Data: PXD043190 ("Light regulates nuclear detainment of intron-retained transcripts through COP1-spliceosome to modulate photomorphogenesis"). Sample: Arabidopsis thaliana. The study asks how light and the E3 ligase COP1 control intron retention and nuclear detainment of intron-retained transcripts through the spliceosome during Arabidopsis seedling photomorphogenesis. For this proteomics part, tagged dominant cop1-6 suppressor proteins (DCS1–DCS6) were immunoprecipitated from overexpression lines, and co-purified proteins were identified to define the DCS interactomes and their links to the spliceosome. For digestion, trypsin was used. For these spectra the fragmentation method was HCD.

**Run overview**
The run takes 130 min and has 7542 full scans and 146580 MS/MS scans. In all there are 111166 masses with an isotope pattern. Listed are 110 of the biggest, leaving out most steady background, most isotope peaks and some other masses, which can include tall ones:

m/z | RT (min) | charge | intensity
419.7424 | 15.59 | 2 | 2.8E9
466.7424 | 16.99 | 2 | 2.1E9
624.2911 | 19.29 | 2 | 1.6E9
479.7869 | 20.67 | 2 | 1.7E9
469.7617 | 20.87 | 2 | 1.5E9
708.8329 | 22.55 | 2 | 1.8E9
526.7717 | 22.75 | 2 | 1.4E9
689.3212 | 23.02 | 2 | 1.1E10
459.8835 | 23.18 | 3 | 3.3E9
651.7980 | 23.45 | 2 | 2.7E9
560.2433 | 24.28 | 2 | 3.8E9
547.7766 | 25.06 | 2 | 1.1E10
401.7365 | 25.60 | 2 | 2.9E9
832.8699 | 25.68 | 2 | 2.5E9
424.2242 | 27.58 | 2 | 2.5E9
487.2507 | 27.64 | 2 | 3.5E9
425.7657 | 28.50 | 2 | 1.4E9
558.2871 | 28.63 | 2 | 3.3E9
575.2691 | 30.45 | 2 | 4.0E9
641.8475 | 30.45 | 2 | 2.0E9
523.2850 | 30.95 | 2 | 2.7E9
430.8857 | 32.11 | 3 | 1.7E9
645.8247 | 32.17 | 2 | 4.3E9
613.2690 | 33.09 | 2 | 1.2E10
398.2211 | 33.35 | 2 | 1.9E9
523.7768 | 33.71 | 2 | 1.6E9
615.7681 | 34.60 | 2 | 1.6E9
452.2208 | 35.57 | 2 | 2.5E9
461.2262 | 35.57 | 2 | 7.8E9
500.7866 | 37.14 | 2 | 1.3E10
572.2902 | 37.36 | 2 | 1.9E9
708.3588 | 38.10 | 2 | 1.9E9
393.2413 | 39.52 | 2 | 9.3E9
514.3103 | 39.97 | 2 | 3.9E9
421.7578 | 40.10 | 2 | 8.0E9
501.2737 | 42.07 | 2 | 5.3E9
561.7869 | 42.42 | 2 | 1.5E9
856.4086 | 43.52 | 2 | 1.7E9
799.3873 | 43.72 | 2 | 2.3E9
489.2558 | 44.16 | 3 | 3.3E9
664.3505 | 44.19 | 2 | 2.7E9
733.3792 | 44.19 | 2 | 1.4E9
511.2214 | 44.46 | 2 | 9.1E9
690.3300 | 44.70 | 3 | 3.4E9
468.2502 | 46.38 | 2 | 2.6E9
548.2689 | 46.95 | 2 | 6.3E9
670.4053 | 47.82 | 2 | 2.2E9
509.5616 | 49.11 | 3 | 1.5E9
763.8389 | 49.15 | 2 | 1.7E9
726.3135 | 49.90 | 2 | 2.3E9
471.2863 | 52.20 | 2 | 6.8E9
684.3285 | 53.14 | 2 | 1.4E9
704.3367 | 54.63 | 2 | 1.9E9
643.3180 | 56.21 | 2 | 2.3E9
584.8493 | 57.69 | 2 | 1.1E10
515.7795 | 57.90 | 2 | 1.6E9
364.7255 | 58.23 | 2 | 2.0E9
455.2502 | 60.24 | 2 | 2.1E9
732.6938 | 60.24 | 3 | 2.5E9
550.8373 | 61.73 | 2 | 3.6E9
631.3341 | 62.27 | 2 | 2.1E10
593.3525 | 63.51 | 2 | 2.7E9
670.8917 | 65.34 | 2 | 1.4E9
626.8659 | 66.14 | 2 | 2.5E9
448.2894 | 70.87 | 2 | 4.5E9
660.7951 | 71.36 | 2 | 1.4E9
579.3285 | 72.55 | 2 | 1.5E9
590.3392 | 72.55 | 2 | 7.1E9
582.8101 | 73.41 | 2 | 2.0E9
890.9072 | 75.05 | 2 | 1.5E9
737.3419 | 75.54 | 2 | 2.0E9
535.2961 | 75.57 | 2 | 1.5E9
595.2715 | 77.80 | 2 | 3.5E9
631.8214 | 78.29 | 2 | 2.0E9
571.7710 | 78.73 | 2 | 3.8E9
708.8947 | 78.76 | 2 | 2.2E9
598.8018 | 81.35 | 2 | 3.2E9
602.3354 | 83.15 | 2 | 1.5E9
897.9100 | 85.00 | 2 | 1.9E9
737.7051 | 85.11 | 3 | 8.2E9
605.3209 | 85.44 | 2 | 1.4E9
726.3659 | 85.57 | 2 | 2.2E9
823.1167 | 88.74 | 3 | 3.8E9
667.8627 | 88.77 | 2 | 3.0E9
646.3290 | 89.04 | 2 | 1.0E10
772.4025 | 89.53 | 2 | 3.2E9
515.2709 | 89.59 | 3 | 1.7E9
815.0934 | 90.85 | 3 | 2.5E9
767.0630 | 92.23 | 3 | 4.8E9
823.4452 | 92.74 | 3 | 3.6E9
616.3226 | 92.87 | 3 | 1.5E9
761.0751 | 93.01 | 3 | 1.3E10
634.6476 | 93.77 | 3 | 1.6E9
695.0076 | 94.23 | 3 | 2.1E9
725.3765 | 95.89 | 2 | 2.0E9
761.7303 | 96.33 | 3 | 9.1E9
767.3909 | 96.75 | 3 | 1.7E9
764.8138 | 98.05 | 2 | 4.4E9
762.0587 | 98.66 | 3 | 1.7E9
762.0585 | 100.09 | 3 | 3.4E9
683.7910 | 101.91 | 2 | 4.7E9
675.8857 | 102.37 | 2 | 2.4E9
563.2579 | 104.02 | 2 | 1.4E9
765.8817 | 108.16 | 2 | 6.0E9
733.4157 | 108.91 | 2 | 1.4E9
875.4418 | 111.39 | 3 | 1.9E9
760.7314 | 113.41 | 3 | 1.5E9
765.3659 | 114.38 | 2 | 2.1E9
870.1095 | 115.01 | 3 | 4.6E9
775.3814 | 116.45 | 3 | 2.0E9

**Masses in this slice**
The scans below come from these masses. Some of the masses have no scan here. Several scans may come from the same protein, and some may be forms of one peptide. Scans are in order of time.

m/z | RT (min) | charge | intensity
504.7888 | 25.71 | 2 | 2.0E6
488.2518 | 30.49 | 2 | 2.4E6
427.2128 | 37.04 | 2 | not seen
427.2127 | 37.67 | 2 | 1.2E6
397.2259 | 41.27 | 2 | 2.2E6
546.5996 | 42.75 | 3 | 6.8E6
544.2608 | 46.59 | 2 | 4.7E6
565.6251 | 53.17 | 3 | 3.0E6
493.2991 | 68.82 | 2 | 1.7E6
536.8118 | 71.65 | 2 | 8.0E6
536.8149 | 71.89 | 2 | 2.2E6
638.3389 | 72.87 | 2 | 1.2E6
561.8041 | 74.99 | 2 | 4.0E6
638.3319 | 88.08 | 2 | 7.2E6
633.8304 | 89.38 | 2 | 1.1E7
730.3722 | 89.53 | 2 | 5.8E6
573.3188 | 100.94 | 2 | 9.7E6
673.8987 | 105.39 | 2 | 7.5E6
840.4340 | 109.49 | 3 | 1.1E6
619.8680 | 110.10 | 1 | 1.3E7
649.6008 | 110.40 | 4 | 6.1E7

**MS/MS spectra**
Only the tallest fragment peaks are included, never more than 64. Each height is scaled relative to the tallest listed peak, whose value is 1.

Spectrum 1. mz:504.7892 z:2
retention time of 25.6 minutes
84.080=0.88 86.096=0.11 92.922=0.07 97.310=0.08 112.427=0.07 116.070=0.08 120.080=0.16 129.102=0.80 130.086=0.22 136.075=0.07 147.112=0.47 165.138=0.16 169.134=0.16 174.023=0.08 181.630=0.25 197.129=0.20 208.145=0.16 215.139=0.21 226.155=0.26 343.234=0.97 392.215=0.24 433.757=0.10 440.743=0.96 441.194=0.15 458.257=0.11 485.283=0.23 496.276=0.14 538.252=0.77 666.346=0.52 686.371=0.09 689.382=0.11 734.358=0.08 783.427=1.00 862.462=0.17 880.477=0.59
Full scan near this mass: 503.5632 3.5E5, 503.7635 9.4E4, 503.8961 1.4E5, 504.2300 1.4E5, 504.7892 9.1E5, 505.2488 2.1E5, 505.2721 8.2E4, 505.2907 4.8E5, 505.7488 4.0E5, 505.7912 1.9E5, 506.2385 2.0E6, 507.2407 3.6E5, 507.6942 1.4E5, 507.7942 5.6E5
Peak assignments: imm K-NH3 (84.080), imm L/I (86.096), y1-H2O (129.102), y1-NH3 (130.086), y1 (147.112), internal PV-CO (169.134), internal PV (197.129), b2-H2O (208.145), b2 (226.155), y3 (343.234), y7++ (392.215), y8++ (440.743), internal PLDD (441.194), y4 (458.257), p-NH3++ (496.276), internal PPLDD (538.252), b6 (666.346), y6 (686.371), y7 (783.427), b8 (862.462), y8 (880.477)
First choice: KPPLDDPVK - 0.99

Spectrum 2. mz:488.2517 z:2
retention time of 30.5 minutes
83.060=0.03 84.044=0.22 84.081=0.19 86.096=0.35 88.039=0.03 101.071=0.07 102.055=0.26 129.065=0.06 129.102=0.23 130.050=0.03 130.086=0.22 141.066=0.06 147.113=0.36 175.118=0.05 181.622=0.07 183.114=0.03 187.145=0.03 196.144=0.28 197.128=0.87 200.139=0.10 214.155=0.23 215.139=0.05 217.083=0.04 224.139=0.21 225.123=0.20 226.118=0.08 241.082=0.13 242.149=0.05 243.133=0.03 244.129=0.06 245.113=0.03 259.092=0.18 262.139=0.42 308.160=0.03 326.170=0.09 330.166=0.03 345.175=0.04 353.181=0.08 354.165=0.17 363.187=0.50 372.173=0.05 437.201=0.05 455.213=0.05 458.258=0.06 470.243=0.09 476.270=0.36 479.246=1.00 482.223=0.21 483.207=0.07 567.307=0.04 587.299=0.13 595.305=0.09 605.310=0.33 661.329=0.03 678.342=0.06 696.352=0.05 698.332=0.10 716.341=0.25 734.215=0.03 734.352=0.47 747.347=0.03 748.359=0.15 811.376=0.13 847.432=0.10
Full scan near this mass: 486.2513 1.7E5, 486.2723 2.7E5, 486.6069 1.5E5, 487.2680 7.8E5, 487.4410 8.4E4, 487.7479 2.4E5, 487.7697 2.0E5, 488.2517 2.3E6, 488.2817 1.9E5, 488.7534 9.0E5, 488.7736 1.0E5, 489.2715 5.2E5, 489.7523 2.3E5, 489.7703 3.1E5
Peak assignments: imm E-H2O (84.044), imm K-NH3 (84.081), imm L/I (86.096), imm D (88.039), a1 (101.071), imm E (102.055), y1-H2O (129.102), y1-NH3 (130.086), y1 (147.113), internal LT-CO (187.145), internal LT-H2O (197.128), a2 (214.155), internal LT (215.139), internal TD (217.083), b2-H2O (224.139), b2-NH3 (225.123), internal EE-H2O (241.082), b2 (242.149), internal LE (243.133), y2-H2O (244.129), y2-NH3 (245.113), internal EE (259.092), y2 (262.139), internal LTD (330.166), y3-H2O (345.175), b3-H2O (353.181), b3-NH3 (354.165), y3 (363.187), internal LEE (372.173), y4-H2O (458.258), y4 (476.270), p-H2O++ (479.246), b4-H2O (482.223), b4-NH3 (483.207), y5-H2O (587.299), b5-H2O (595.305), y5 (605.310), b6-H2O (696.352), y6-H2O (716.341), y6 (734.352), b7-H2O (811.376), y7 (847.432)
First choice: QLEELTDK - 0.99

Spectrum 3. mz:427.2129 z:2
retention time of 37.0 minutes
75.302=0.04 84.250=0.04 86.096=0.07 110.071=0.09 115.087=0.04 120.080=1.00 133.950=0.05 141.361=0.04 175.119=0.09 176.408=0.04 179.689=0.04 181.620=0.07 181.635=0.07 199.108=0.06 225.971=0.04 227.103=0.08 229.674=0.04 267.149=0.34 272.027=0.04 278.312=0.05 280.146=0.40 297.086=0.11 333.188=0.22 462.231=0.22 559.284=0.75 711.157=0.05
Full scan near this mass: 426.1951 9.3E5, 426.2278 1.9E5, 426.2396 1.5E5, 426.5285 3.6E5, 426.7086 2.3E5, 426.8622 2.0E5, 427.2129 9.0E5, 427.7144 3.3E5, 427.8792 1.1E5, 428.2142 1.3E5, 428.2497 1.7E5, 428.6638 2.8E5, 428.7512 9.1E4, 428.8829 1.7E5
Peak assignments: imm F (120.080), y1 (175.119), internal PE-CO (199.108), internal PE (227.103), a2 (267.149), y5++ (280.146), y3 (333.188), y4 (462.231), y5 (559.284)
First choice: FFPEGTR - 0.95

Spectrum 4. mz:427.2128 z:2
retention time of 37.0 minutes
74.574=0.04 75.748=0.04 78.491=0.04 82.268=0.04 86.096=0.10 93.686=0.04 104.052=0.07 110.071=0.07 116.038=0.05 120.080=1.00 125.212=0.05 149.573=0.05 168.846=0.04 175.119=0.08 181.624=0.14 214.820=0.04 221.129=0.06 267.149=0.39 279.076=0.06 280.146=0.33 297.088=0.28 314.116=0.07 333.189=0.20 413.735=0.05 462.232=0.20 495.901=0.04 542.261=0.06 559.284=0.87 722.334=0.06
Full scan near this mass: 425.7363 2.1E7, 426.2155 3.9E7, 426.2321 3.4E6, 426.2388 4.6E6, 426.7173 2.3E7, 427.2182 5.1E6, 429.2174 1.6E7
The same precursor as scan 3 and at about the same time. Shared peaks include scan 3's y1, y3, y4, y5 and y5++.
Peak assignments: imm F (120.080), y1 (175.119), a2 (267.149), y5++ (280.146), y3 (333.189), y4 (462.232), y5-NH3 (542.261), y5 (559.284)
First choice: FFPEGTR - 0.95

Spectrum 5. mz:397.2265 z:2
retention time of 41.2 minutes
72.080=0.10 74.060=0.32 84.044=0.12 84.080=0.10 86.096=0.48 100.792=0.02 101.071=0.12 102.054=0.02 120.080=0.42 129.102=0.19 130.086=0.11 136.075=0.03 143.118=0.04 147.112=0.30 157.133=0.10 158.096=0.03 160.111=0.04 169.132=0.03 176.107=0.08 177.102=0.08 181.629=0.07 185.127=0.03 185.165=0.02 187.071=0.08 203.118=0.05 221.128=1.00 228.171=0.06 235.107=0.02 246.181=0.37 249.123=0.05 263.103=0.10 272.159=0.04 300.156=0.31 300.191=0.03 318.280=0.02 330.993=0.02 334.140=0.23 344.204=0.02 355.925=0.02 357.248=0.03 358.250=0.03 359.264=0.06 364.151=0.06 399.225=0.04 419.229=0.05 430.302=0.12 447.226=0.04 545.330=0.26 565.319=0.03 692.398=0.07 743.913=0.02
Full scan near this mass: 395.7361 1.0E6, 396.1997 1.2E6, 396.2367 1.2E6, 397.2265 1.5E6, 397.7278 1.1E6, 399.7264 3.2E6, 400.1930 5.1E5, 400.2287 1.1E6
Peak assignments: imm V (72.080), a1 (74.060), imm K-NH3 (84.080), imm L/I (86.096), imm F (120.080), y1-H2O (129.102), y1-NH3 (130.086), y1 (147.112), internal AI-CO (157.133), internal AI (185.127), internal DA (187.071), a2 (221.128), y2-H2O (228.171), internal FD-CO (235.107), y2 (246.181), b2 (249.123), internal FD (263.103), internal DAI (300.156), internal FDA (334.140), y3 (359.264), b3 (364.151), internal DAIV (399.225), y4 (430.302), internal FDAI (447.226), y5 (545.330), y6 (692.398)
First choice: TFDAIVK - 0.99

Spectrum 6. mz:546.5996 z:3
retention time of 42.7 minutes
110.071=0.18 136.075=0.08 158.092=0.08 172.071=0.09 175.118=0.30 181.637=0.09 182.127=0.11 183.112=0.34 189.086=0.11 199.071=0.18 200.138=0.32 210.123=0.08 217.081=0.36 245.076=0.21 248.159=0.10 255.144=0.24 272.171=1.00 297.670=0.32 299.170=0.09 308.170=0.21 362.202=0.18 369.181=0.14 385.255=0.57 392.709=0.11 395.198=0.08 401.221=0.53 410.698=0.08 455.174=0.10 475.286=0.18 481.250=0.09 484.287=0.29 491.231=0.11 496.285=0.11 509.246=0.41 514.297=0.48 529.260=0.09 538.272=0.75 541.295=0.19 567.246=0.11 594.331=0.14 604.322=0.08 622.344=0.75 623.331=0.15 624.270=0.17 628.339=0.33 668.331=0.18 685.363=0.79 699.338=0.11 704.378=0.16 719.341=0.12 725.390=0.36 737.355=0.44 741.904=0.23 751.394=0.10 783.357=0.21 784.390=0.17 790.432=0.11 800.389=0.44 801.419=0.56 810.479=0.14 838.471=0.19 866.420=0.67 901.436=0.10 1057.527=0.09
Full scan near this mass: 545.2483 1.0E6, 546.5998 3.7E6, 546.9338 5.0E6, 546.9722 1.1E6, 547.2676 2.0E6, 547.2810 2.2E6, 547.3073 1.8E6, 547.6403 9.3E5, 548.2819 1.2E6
Peak assignments: imm H (110.071), y1-NH3 (158.092), internal GN (172.071), y1 (175.118), internal DT-CO (189.086), internal DT-H2O (199.071), internal DT (217.081), y2-NH3 (255.144), y2 (272.171), b3 (308.170), b8++ (369.181), y3 (385.255), b4 (395.198), b9-H2O++ (410.698), a6 (481.250), b6-H2O (491.231), y4-H2O (496.285), b6 (509.246), y4 (514.297), b7-H2O (604.322), y5 (628.339), y6-NH3 (668.331), y6 (685.363), b8-H2O (719.341), b8 (737.355), y7-NH3 (783.357), y7 (800.389), y8 (901.436)
First choice: LGHSGGLDTDGNELPR - 0.99

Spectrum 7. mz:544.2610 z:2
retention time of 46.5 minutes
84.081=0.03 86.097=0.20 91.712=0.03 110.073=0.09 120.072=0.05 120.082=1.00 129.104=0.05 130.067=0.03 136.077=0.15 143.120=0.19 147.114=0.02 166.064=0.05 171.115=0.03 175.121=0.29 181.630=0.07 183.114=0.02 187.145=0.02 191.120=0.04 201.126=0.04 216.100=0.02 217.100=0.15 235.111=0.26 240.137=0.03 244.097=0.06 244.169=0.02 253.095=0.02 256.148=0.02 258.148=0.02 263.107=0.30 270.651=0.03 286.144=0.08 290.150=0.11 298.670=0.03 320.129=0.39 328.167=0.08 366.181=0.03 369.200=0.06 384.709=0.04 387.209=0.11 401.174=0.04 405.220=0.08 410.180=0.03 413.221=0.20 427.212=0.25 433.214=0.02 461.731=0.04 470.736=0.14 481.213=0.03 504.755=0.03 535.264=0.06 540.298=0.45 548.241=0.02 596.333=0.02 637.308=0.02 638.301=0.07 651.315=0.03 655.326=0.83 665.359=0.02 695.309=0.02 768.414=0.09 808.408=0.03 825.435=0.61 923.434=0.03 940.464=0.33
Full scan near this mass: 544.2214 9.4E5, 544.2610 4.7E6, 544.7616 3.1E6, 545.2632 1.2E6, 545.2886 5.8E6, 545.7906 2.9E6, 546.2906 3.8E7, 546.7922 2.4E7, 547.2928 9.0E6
Peak assignments: imm L/I (86.097), imm H (110.073), imm F (120.082), internal GI-CO (143.120), internal GI (171.115), y1 (175.121), a2 (235.111), internal HD (253.095), b2 (263.107), y4++ (270.651), internal DGI (286.144), y2 (290.150), b3 (320.129), y5++ (328.167), internal DLH (366.181), y6++ (384.709), internal DGID (401.174), a4 (405.220), y3-NH3 (410.180), y7++ (413.221), y3 (427.212), b4 (433.214), y8-H2O++ (461.731), y8++ (470.736), internal DLHD (481.213), p-H2O++ (535.264), y4 (540.298), b5 (548.241), y5-NH3 (638.301), y5 (655.326), y6 (768.414), y7-NH3 (808.408), y7 (825.435), y8-NH3 (923.434), y8 (940.464)
First choice: FDGIDLHDR - 0.99

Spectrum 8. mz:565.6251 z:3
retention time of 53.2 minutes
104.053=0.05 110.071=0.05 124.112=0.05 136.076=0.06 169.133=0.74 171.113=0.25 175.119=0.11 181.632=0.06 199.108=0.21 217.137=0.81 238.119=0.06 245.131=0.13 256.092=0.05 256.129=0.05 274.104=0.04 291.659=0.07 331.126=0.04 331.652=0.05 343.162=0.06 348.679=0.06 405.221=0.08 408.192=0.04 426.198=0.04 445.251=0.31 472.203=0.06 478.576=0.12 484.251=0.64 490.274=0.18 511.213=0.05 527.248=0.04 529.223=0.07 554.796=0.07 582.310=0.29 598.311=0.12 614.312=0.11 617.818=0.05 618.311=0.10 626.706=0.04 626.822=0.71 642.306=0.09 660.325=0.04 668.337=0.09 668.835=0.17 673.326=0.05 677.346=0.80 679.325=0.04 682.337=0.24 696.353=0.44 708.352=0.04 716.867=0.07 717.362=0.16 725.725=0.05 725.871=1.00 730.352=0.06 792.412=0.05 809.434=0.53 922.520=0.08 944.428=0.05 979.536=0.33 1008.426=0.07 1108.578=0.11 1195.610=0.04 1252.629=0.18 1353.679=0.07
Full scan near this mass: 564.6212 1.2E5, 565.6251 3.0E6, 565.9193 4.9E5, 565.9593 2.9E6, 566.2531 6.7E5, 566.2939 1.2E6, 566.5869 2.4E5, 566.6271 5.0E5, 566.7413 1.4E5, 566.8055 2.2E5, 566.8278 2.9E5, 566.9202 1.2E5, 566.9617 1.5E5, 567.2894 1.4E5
Peak assignments: imm M (104.053), imm H (110.071), internal GI (171.113), y1 (175.119), internal PT (199.108), a2 (217.137), internal PTG-H2O (238.119), b2 (245.131), internal GSE-H2O (256.092), internal PTG (256.129), internal GSE (274.104), y5++ (291.659), internal GSEG (331.126), internal PTGS (343.162), y6++ (348.679), y7++ (405.221), y4 (445.251), internal PTGSE (472.203), y14+++ (484.251), y9++ (490.274), internal PTGSEG (529.223), y10++ (554.796), y5 (582.310), y11++ (598.311), y12-H2O++ (617.818), y12-NH3++ (618.311), y12++ (626.822), y13-H2O++ (668.337), y13-NH3++ (668.835), y13++ (677.346), y6-NH3 (679.325), y6 (696.353), y14-H2O++ (716.867), y14-NH3++ (717.362), y14++ (725.871), y7-NH3 (792.412), y7 (809.434), y8 (922.520), y9 (979.536), y10 (1108.578), y11 (1195.610), y12 (1252.629), y13 (1353.679)
First choice: IMPTGSEGILNHGNVR - 0.99

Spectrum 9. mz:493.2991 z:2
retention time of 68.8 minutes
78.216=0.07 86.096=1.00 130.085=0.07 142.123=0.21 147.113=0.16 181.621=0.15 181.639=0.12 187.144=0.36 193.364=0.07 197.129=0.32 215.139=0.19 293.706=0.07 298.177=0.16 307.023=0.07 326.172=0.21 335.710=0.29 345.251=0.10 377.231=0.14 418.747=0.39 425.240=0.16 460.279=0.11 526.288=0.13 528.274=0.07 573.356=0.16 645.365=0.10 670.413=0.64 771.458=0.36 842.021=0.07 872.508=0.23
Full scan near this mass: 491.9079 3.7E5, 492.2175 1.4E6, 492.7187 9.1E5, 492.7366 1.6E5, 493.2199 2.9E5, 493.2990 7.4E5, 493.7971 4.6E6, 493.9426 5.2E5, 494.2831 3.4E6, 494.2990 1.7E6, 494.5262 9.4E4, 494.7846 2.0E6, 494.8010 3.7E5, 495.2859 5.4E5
Peak assignments: imm L/I (86.096), y1-NH3 (130.085), y1 (147.113), a2 (187.144), b2-H2O (197.129), b2 (215.139), b3-H2O (298.177), internal PLD (326.172), y6++ (335.710), y3 (345.251), y7-H2O++ (377.231), internal PLDV (425.240), y4 (460.279), y5 (573.356), y6 (670.413), y7 (771.458), y8 (872.508)
First choice: ITTPLDVVK - 0.98

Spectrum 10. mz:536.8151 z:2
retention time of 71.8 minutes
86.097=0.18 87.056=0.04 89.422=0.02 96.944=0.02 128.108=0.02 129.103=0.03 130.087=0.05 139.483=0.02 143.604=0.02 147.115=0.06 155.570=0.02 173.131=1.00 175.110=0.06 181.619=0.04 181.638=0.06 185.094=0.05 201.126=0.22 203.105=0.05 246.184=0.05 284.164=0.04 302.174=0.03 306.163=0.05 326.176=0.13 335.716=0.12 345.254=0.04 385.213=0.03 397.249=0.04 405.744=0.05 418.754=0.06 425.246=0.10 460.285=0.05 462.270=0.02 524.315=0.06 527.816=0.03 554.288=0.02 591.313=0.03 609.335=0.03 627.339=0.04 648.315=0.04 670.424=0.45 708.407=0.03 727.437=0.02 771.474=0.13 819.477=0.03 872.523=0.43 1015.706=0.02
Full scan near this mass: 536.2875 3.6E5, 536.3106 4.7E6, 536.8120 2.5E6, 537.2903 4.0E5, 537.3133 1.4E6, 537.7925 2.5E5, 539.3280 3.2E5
Against scan 9, this peptide measures about 87.03 Da heavier. Shared peaks include scan 9's y1, y3, y4, y6, y6++, y7 and y8. Moved by the same mass: that scan's b2 to 302.174 (b3 here).
Peak assignments: imm L/I (86.097), y1-H2O (129.103), y1-NH3 (130.087), y1 (147.115), a2 (173.131), internal TT-CO (175.110), internal TT-H2O (185.094), b2 (201.126), internal TT (203.105), y2 (246.184), b3-H2O (284.164), b3 (302.174), internal PLD (326.176), y6++ (335.716), y3 (345.254), b4-H2O (385.213), internal PLDV (425.246), y4 (460.285), internal PLDVV (524.315), p-H2O++ (527.816), y6 (670.424), y7 (771.474), y8 (872.523)
First choice: SITTPLDVVK - 0.99

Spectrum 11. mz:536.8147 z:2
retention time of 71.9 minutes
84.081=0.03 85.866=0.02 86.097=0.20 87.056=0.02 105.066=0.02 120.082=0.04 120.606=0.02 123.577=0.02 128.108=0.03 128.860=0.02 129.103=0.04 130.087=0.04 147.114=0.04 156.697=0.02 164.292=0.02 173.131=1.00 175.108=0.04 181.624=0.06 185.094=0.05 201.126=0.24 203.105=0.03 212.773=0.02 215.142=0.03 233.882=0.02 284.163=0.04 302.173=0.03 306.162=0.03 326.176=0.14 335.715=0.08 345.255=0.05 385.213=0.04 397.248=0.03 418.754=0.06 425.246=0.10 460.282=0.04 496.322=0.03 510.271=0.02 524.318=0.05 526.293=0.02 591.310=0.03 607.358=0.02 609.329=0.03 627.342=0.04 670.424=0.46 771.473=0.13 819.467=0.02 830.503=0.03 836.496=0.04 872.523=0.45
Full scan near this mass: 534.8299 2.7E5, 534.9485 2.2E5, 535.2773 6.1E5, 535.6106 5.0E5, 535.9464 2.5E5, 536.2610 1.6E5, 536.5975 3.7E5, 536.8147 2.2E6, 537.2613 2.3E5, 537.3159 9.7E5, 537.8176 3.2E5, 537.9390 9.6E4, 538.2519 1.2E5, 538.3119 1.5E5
The same precursor as scan 10 and at about the same time. Recurring here: scan 10's b3, y1, y3, y4, y6, y6++, y7 and y8.
Peak assignments: imm K-NH3 (84.081), imm L/I (86.097), y1-H2O (129.103), y1-NH3 (130.087), y1 (147.114), a2 (173.131), internal TT-H2O (185.094), b2 (201.126), internal TT (203.105), internal IT (215.142), b3-H2O (284.163), b3 (302.173), internal PLD (326.176), y6++ (335.715), y3 (345.255), b4-H2O (385.213), internal PLDV (425.246), y4 (460.282), internal PLDVV (524.318), y6 (670.424), y7 (771.473), y8 (872.523)
First choice: SITTPLDVVK - 0.99

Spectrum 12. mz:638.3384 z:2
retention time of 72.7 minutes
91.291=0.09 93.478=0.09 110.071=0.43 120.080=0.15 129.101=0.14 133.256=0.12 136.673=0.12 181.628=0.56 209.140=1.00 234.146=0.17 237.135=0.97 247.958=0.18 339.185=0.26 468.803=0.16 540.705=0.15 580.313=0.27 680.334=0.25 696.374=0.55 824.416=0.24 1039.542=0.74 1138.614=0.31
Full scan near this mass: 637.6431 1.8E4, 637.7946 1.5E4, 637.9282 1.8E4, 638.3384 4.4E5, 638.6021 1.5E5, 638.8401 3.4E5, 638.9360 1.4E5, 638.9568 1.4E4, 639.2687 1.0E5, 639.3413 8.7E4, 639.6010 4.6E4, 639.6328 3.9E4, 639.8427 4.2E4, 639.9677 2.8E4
Peak assignments: imm H (110.071), imm F (120.080), y1-H2O (129.101), a2 (209.140), y2 (234.146), b2 (237.135), b6++ (339.185), b5 (580.313), y6 (696.374), b7 (824.416), y9 (1039.542), y10 (1138.614)
First choice: HVTELPFFASK - 0.99

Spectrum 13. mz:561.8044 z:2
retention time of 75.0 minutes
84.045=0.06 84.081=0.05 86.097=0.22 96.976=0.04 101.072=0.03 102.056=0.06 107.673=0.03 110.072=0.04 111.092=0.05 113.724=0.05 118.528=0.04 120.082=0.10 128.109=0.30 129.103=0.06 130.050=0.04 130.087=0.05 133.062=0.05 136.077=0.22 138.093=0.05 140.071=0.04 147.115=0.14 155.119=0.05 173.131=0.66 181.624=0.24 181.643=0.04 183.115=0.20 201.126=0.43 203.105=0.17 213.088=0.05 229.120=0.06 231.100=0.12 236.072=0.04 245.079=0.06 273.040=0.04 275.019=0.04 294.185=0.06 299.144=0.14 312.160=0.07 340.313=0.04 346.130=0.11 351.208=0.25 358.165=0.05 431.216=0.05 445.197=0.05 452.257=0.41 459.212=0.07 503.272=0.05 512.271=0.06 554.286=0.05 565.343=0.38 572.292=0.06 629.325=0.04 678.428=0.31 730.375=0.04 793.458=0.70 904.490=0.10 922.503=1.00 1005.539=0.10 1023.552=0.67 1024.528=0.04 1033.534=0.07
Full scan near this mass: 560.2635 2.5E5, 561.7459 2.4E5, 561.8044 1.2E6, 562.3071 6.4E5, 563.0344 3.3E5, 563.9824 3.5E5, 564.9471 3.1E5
Peak assignments: imm E-H2O (84.045), imm K-NH3 (84.081), imm L/I (86.097), imm E (102.056), imm F (120.082), y1-H2O (129.103), y1-NH3 (130.087), y1 (147.115), a2 (173.131), b2-H2O (183.115), b2 (201.126), internal TE-CO (203.105), internal DI (229.120), internal TE (231.100), internal ED (245.079), y2 (294.185), b3-H2O (312.160), internal TED (346.130), y3 (351.208), internal EDI (358.165), b4 (445.197), y4 (452.257), internal TEDI (459.212), y9-H2O++ (503.272), y5 (565.343), y6 (678.428), y7 (793.458), y8-H2O (904.490), y8 (922.503), y9-H2O (1005.539), y9 (1023.552)
First choice: VTEDILTGFK - 0.99

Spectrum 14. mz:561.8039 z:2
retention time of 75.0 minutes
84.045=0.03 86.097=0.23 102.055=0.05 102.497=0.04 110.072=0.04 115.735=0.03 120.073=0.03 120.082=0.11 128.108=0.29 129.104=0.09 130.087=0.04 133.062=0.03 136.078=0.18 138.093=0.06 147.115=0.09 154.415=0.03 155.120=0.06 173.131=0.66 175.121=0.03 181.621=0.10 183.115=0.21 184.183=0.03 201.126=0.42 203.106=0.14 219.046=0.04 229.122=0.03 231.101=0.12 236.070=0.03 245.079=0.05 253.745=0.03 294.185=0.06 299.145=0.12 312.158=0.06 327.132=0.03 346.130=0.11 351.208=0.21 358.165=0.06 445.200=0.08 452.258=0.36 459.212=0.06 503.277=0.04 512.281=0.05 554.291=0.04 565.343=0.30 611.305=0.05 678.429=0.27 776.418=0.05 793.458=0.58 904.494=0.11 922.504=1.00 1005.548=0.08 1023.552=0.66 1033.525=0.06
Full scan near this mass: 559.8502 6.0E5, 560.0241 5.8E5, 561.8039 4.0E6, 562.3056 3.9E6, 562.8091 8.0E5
The same precursor as scan 13 and at about the same time. Shared peaks include that scan's y2, y3, y4, y5, y6, y7, y8 and y9.
Peak assignments: imm E-H2O (84.045), imm L/I (86.097), imm E (102.055), imm F (120.082), y1-H2O (129.104), y1-NH3 (130.087), y1 (147.115), a2 (173.131), b2-H2O (183.115), b2 (201.126), internal TE-CO (203.106), internal DI (229.122), internal TE (231.101), internal ED (245.079), y2 (294.185), b3-H2O (312.158), internal TED (346.130), y3 (351.208), internal EDI (358.165), b4 (445.200), y4 (452.258), y9-H2O++ (503.277), y9++ (512.281), y5 (565.343), y6 (678.429), y7 (793.458), y8-H2O (904.494), y8 (922.504), y9-H2O (1005.548), y9 (1023.552)
First choice: VTEDILTGFK - 0.99

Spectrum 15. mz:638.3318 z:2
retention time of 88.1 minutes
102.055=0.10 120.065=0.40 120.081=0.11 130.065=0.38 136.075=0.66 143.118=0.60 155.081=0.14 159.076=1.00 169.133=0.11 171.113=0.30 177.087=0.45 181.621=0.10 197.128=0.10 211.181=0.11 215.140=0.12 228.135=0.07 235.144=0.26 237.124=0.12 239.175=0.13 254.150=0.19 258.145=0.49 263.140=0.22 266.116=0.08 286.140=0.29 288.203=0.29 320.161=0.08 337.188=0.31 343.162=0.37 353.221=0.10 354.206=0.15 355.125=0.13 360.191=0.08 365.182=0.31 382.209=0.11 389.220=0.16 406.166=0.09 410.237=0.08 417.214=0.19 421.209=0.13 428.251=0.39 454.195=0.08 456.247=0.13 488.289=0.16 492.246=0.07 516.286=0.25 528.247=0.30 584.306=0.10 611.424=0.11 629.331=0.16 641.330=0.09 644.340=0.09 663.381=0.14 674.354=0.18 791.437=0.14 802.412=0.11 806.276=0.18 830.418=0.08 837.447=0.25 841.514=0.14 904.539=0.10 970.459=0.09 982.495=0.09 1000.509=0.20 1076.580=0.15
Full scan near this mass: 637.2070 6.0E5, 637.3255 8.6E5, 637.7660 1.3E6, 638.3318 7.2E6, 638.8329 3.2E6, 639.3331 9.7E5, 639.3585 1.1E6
Peak assignments: y1-H2O (102.055), y1 (120.065), imm Y (136.075), a2 (143.118), internal GP (155.081), y2-H2O (159.076), internal PV-CO (169.133), b2 (171.113), y2 (177.087), internal PV (197.128), internal VY-CO (235.144), internal GPV (254.150), a3 (258.145), internal VY (263.140), b3 (286.140), internal YVG (320.161), b4 (343.162), internal PVY (360.191), internal QGPV (382.209), internal GPVY (417.214), y4-H2O (421.209), a5 (428.251), b5 (456.247), b6 (584.306), p-H2O++ (629.331), b7 (641.330), y7-H2O (674.354), y8-H2O (802.412), b9 (837.447), b10-H2O (982.495), b10 (1000.509)
First choice: GLDGIQGPVYVGT - 0.99

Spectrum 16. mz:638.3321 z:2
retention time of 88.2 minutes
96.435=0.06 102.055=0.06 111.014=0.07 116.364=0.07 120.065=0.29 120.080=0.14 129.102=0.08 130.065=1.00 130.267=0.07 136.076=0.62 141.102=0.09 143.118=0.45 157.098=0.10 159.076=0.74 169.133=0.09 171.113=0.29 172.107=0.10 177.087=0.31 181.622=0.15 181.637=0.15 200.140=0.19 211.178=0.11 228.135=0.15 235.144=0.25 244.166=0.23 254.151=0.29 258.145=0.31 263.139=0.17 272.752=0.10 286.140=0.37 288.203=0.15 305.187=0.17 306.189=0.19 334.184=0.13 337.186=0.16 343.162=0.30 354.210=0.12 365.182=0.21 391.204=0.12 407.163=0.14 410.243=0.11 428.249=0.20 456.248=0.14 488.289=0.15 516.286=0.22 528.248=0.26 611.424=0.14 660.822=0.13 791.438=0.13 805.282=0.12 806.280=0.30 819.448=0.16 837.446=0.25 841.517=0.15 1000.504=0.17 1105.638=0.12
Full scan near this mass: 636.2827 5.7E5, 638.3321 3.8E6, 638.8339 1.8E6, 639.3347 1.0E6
Same precursor as scan 15 and at about the same time. Shared peaks include that scan's b2, b3, b4, b5, b9, b10, y1 and y2.
Peak assignments: y1-H2O (102.055), y1 (120.065), imm Y (136.076), a2 (143.118), y2-H2O (159.076), b2 (171.113), y2 (177.087), internal GPV (254.151), a3 (258.145), b3 (286.140), b4 (343.162), a5 (428.249), b5 (456.248), b9-H2O (819.448), b9 (837.446), b10 (1000.504)
First choice: GLDGIQGPVYVGT - 0.99

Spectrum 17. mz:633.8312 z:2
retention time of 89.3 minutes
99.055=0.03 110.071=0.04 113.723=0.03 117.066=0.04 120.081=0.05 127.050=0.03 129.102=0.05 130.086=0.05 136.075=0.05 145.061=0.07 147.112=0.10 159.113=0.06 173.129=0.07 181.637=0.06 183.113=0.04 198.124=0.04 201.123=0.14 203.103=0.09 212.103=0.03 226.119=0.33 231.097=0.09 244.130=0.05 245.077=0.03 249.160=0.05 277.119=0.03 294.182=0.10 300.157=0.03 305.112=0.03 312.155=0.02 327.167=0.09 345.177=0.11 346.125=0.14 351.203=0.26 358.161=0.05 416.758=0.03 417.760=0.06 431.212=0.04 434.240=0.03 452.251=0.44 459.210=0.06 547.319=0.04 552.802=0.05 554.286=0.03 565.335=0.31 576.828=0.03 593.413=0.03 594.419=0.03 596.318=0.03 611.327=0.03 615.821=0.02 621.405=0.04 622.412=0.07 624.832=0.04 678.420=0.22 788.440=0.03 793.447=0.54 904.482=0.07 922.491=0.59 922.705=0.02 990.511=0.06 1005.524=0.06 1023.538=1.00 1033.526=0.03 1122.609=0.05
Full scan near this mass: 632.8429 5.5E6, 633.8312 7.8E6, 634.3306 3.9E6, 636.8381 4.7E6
Against scan 13, this peptide measures about 144.05 Da heavier. Recurring here: that scan's y2, y3, y4, y5, y6, y7, y8 and y9. Shifted by that mass: scan 13's b2 to 345.177 (b4 here).
Peak assignments: a2 (117.066), imm F (120.081), b2-H2O (127.050), y1-H2O (129.102), y1-NH3 (130.086), b2 (145.061), y1 (147.112), internal VT-CO (173.129), internal VT-H2O (183.113), internal VT (201.123), internal TE-CO (203.103), b3-H2O (226.119), internal TE (231.097), b3 (244.130), internal ED (245.077), y2 (294.182), b4-H2O (327.167), b4 (345.177), internal TED (346.125), y3 (351.203), internal EDI (358.161), y4-H2O (434.240), y4 (452.251), internal TEDI (459.210), y5-H2O (547.319), y10-H2O++ (552.802), y5 (565.335), y11-H2O++ (596.318), p-H2O++ (624.832), y6 (678.420), y7 (793.447), y8-H2O (904.482), y8 (922.491), y9-H2O (1005.524), y9 (1023.538), y10 (1122.609)
First choice: GSVTEDILTGFK - 0.99

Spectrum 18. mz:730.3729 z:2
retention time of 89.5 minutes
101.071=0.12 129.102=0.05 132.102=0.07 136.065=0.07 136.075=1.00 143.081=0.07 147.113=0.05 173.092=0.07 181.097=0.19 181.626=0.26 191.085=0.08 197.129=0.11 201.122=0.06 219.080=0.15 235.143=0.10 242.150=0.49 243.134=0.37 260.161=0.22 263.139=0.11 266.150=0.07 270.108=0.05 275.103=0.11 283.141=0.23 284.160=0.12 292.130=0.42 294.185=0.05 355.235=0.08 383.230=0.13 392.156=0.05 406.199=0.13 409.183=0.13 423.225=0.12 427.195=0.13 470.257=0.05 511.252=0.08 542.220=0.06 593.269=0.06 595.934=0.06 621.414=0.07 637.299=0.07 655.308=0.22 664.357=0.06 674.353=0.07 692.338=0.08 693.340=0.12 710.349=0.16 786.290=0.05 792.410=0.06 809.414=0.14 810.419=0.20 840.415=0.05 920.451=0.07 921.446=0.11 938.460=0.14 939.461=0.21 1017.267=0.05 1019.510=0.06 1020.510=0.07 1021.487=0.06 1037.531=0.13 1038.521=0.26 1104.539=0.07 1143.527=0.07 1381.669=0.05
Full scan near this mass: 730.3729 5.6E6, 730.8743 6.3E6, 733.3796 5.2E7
Peak assignments: imm Q (101.071), y1 (132.102), imm Y (136.075), a2 (201.122), y2-H2O (242.150), y2-NH3 (243.134), y2 (260.161), internal PSV-H2O (266.150), internal DPG (270.108), internal PGQ (283.141), internal PSV (284.160), internal PSVV (383.230), y3-NH3 (406.199), y3 (423.225), internal PGQGS (427.195), b5 (511.252), b7-H2O (637.299), b7 (655.308), internal PSVVYQ (674.353), b10-H2O (920.451), b10 (938.460), b11-H2O (1019.510), b11-NH3 (1020.510), b11 (1037.531)
First choice: IDPGQGSPSVVYQL - 0.90

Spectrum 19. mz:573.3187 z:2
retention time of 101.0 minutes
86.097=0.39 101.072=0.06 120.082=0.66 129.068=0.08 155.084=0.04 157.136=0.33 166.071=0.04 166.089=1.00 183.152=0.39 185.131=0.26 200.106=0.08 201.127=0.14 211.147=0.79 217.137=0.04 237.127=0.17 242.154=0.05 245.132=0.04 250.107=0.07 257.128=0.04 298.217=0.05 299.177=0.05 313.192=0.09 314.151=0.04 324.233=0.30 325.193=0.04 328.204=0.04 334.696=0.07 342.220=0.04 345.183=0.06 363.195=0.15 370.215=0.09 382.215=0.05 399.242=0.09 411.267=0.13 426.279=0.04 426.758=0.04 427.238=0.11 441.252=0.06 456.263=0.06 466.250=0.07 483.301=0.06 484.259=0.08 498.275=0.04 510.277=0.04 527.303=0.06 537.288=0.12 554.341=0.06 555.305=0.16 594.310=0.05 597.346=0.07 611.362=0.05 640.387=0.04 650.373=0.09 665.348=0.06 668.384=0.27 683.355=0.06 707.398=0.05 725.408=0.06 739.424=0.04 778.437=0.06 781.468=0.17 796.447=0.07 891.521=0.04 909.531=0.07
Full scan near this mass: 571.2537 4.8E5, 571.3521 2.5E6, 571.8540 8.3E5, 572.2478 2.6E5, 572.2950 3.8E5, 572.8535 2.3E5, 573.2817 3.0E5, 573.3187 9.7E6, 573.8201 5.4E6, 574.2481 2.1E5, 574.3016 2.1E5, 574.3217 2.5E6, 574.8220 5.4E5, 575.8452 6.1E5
Peak assignments: imm L/I (86.097), internal GA-CO (101.072), imm F (120.082), internal GA (129.068), a2 (157.136), y1 (166.089), b2 (185.131), internal AGA (200.106), y2 (237.127), internal IGA (242.154), internal GAGA (257.128), b3 (298.217), internal IGAG (299.177), internal LAGA (313.192), b5 (426.279), b6 (483.301), b7 (554.341), b8 (611.362), a9 (640.387), b9-H2O (650.373), b9 (668.384), b10 (781.468), b12-H2O (891.521), b12 (909.531)
First choice: AIIGAGAGGLAGAF - 0.99

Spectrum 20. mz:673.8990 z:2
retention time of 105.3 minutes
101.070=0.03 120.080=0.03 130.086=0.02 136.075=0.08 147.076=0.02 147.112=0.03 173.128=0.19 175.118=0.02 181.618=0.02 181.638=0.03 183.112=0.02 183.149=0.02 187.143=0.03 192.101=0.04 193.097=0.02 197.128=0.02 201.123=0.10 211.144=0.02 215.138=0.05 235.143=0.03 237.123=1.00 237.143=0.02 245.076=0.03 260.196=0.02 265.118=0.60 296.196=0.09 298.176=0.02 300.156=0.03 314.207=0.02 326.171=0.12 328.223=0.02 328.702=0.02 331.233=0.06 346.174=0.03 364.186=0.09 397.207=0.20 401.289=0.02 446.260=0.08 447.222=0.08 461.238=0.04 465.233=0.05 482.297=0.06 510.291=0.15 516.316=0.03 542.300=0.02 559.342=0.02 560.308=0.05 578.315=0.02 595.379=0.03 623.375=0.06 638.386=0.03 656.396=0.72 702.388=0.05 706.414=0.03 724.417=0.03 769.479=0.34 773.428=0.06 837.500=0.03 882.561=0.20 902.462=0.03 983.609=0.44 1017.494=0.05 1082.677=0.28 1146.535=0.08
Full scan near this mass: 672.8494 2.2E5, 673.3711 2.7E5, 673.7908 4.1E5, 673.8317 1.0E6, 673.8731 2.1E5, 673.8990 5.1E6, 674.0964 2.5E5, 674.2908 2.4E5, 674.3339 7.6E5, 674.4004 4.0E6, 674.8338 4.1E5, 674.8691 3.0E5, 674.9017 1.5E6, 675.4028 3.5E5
Peak assignments: y1-NH3 (130.086), imm Y (136.075), y1 (147.112), internal VT-CO (173.128), internal VT-H2O (183.112), internal LP-CO (183.149), internal TL-CO (187.143), internal TL-H2O (197.128), internal VT (201.123), internal LP (211.144), internal TL (215.138), a2 (237.123), y2 (260.196), b2 (265.118), internal LDA (300.156), y3-NH3 (314.207), internal PLD (326.171), internal TLL (328.223), y6++ (328.702), y3 (331.233), b3-H2O (346.174), b3 (364.186), internal PLDA (397.207), y4 (446.260), b4-H2O (447.222), b4 (465.233), internal PLDAI (510.291), y5 (559.342), b5-H2O (560.308), b5 (578.315), y11++ (623.375), y6-H2O (638.386), y6 (656.396), y7 (769.479), y8 (882.561), y9 (983.609), y10 (1082.677)
First choice: TYVTLLPLDAIK - 0.99

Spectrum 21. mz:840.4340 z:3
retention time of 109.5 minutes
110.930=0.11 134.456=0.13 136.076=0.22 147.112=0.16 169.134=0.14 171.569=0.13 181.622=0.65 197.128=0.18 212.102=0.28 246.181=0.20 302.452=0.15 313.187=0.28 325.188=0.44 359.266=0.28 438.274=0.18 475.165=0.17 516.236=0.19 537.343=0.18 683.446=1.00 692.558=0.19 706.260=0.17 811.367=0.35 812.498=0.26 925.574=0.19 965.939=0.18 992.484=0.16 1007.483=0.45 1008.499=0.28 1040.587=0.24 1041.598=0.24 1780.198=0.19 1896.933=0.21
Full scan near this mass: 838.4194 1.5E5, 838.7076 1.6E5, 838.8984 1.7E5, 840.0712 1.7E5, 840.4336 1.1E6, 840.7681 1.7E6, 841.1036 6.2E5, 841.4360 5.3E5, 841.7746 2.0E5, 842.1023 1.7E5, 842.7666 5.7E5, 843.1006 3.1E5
Peak assignments: imm Y (136.076), y1 (147.112), internal PV-CO (169.134), internal PV (197.128), internal PN (212.102), y2 (246.181), b3 (313.187), internal PNI (325.188), y3 (359.266), internal PNII (438.274), internal TEED (475.165), internal PNIIV (537.343), y6 (683.446), b7 (811.367), y7 (812.498), y8 (925.574), b9 (1007.483), y9 (1040.587), y9 M+1 (1041.598)
First choice: QALYGYDPVLTEEDLEPNIIVK - 0.90

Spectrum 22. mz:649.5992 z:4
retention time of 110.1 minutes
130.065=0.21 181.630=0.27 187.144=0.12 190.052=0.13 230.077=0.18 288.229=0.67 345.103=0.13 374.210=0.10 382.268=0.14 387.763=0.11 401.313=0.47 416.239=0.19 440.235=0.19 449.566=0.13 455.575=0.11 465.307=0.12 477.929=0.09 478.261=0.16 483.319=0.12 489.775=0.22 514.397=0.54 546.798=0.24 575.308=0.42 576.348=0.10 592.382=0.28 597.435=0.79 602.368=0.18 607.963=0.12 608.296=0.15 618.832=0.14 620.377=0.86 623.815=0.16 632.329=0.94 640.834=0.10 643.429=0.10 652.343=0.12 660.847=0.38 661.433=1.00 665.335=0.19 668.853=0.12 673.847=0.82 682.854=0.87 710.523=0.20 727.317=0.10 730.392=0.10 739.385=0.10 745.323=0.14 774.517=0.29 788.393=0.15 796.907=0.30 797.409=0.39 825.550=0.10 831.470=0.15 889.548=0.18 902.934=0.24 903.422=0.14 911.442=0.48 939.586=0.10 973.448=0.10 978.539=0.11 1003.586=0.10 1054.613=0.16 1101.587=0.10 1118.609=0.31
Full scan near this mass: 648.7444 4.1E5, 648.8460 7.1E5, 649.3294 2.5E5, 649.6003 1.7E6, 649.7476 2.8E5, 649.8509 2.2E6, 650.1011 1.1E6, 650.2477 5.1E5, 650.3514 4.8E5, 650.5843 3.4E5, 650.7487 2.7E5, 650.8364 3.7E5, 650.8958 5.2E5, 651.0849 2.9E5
Peak assignments: nothing assigned
First choice: no confident match

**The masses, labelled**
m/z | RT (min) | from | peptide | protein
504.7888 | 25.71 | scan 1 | KPPLDDPVK | TMN9
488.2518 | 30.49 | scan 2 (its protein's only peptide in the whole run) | QLEELTDK | NPSN13 (or a close relative) (rests on one peptide)
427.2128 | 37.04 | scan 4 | FFPEGTR | LPAT1
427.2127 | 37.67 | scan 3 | FFPEGTR | LPAT1
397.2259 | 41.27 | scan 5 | TFDAIVK | MFL1
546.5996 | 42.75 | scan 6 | LGHSGGLDTDGNELPR | CESA1 (or a close relative)
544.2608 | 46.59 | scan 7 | FDGIDLHDR | CESA1 (or a close relative)
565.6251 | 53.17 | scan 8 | IMPTGSEGILNHGNVR | LPAT1
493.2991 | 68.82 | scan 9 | ITTPLDVVK | MFL1
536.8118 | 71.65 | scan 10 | SITTPLDVVK | MFL1
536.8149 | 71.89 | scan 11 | SITTPLDVVK | MFL1
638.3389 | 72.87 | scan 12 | HVTELPFFASK | PMDH1
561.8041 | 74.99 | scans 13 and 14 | VTEDILTGFK | CESA1 (or a close relative)
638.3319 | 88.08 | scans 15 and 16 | GLDGIQGPVYVGT | CESA1 (or a close relative)
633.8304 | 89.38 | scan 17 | GSVTEDILTGFK | CESA1 (or a close relative)
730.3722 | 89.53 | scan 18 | IDPGQGSPSVVYQL | TMN9
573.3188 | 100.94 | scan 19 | AIIGAGAGGLAGAF | MFL1
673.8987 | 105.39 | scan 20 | TYVTLLPLDAIK | MFL1
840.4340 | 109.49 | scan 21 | QALYGYDPVLTEEDLEPNIIVK | CESA1 (or a close relative)
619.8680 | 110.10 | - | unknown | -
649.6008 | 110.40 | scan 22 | unknown | -

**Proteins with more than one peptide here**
- Scans 1 and 18: 2 peptides of Transmembrane 9 superfamily member 9 (TMN9, Q9C5N2). These scans cover residues 146-159 and 476-484 of its 644 residues.
- Scans 3, 4 and 8: 2 peptides of 1-acyl-sn-glycerol-3-phosphate acyltransferase LPAT1, chloroplastic (LPAT1, Q8GXU8). These scans cover residues 271-277 and 312-327 of its 356 residues.
- Scans 5, 9, 10, 11, 19 and 20: 5 peptides of Protein MITOFERRINLIKE 1, chloroplastic (MFL1, Q9FHX2). These scans cover residues 114-139, 154-160 and 316-325 of its 412 residues.
- Scans 6, 7, 13, 14, 15, 16, 17 and 21: 6 peptides of Cellulose synthase A catalytic subunit 1 [UDP-forming] (CESA1, O48946). These scans cover residues 505-520, 597-605, 620-632, 639-660 and 775-786 of its 1081 residues. Each could also come from a close relative.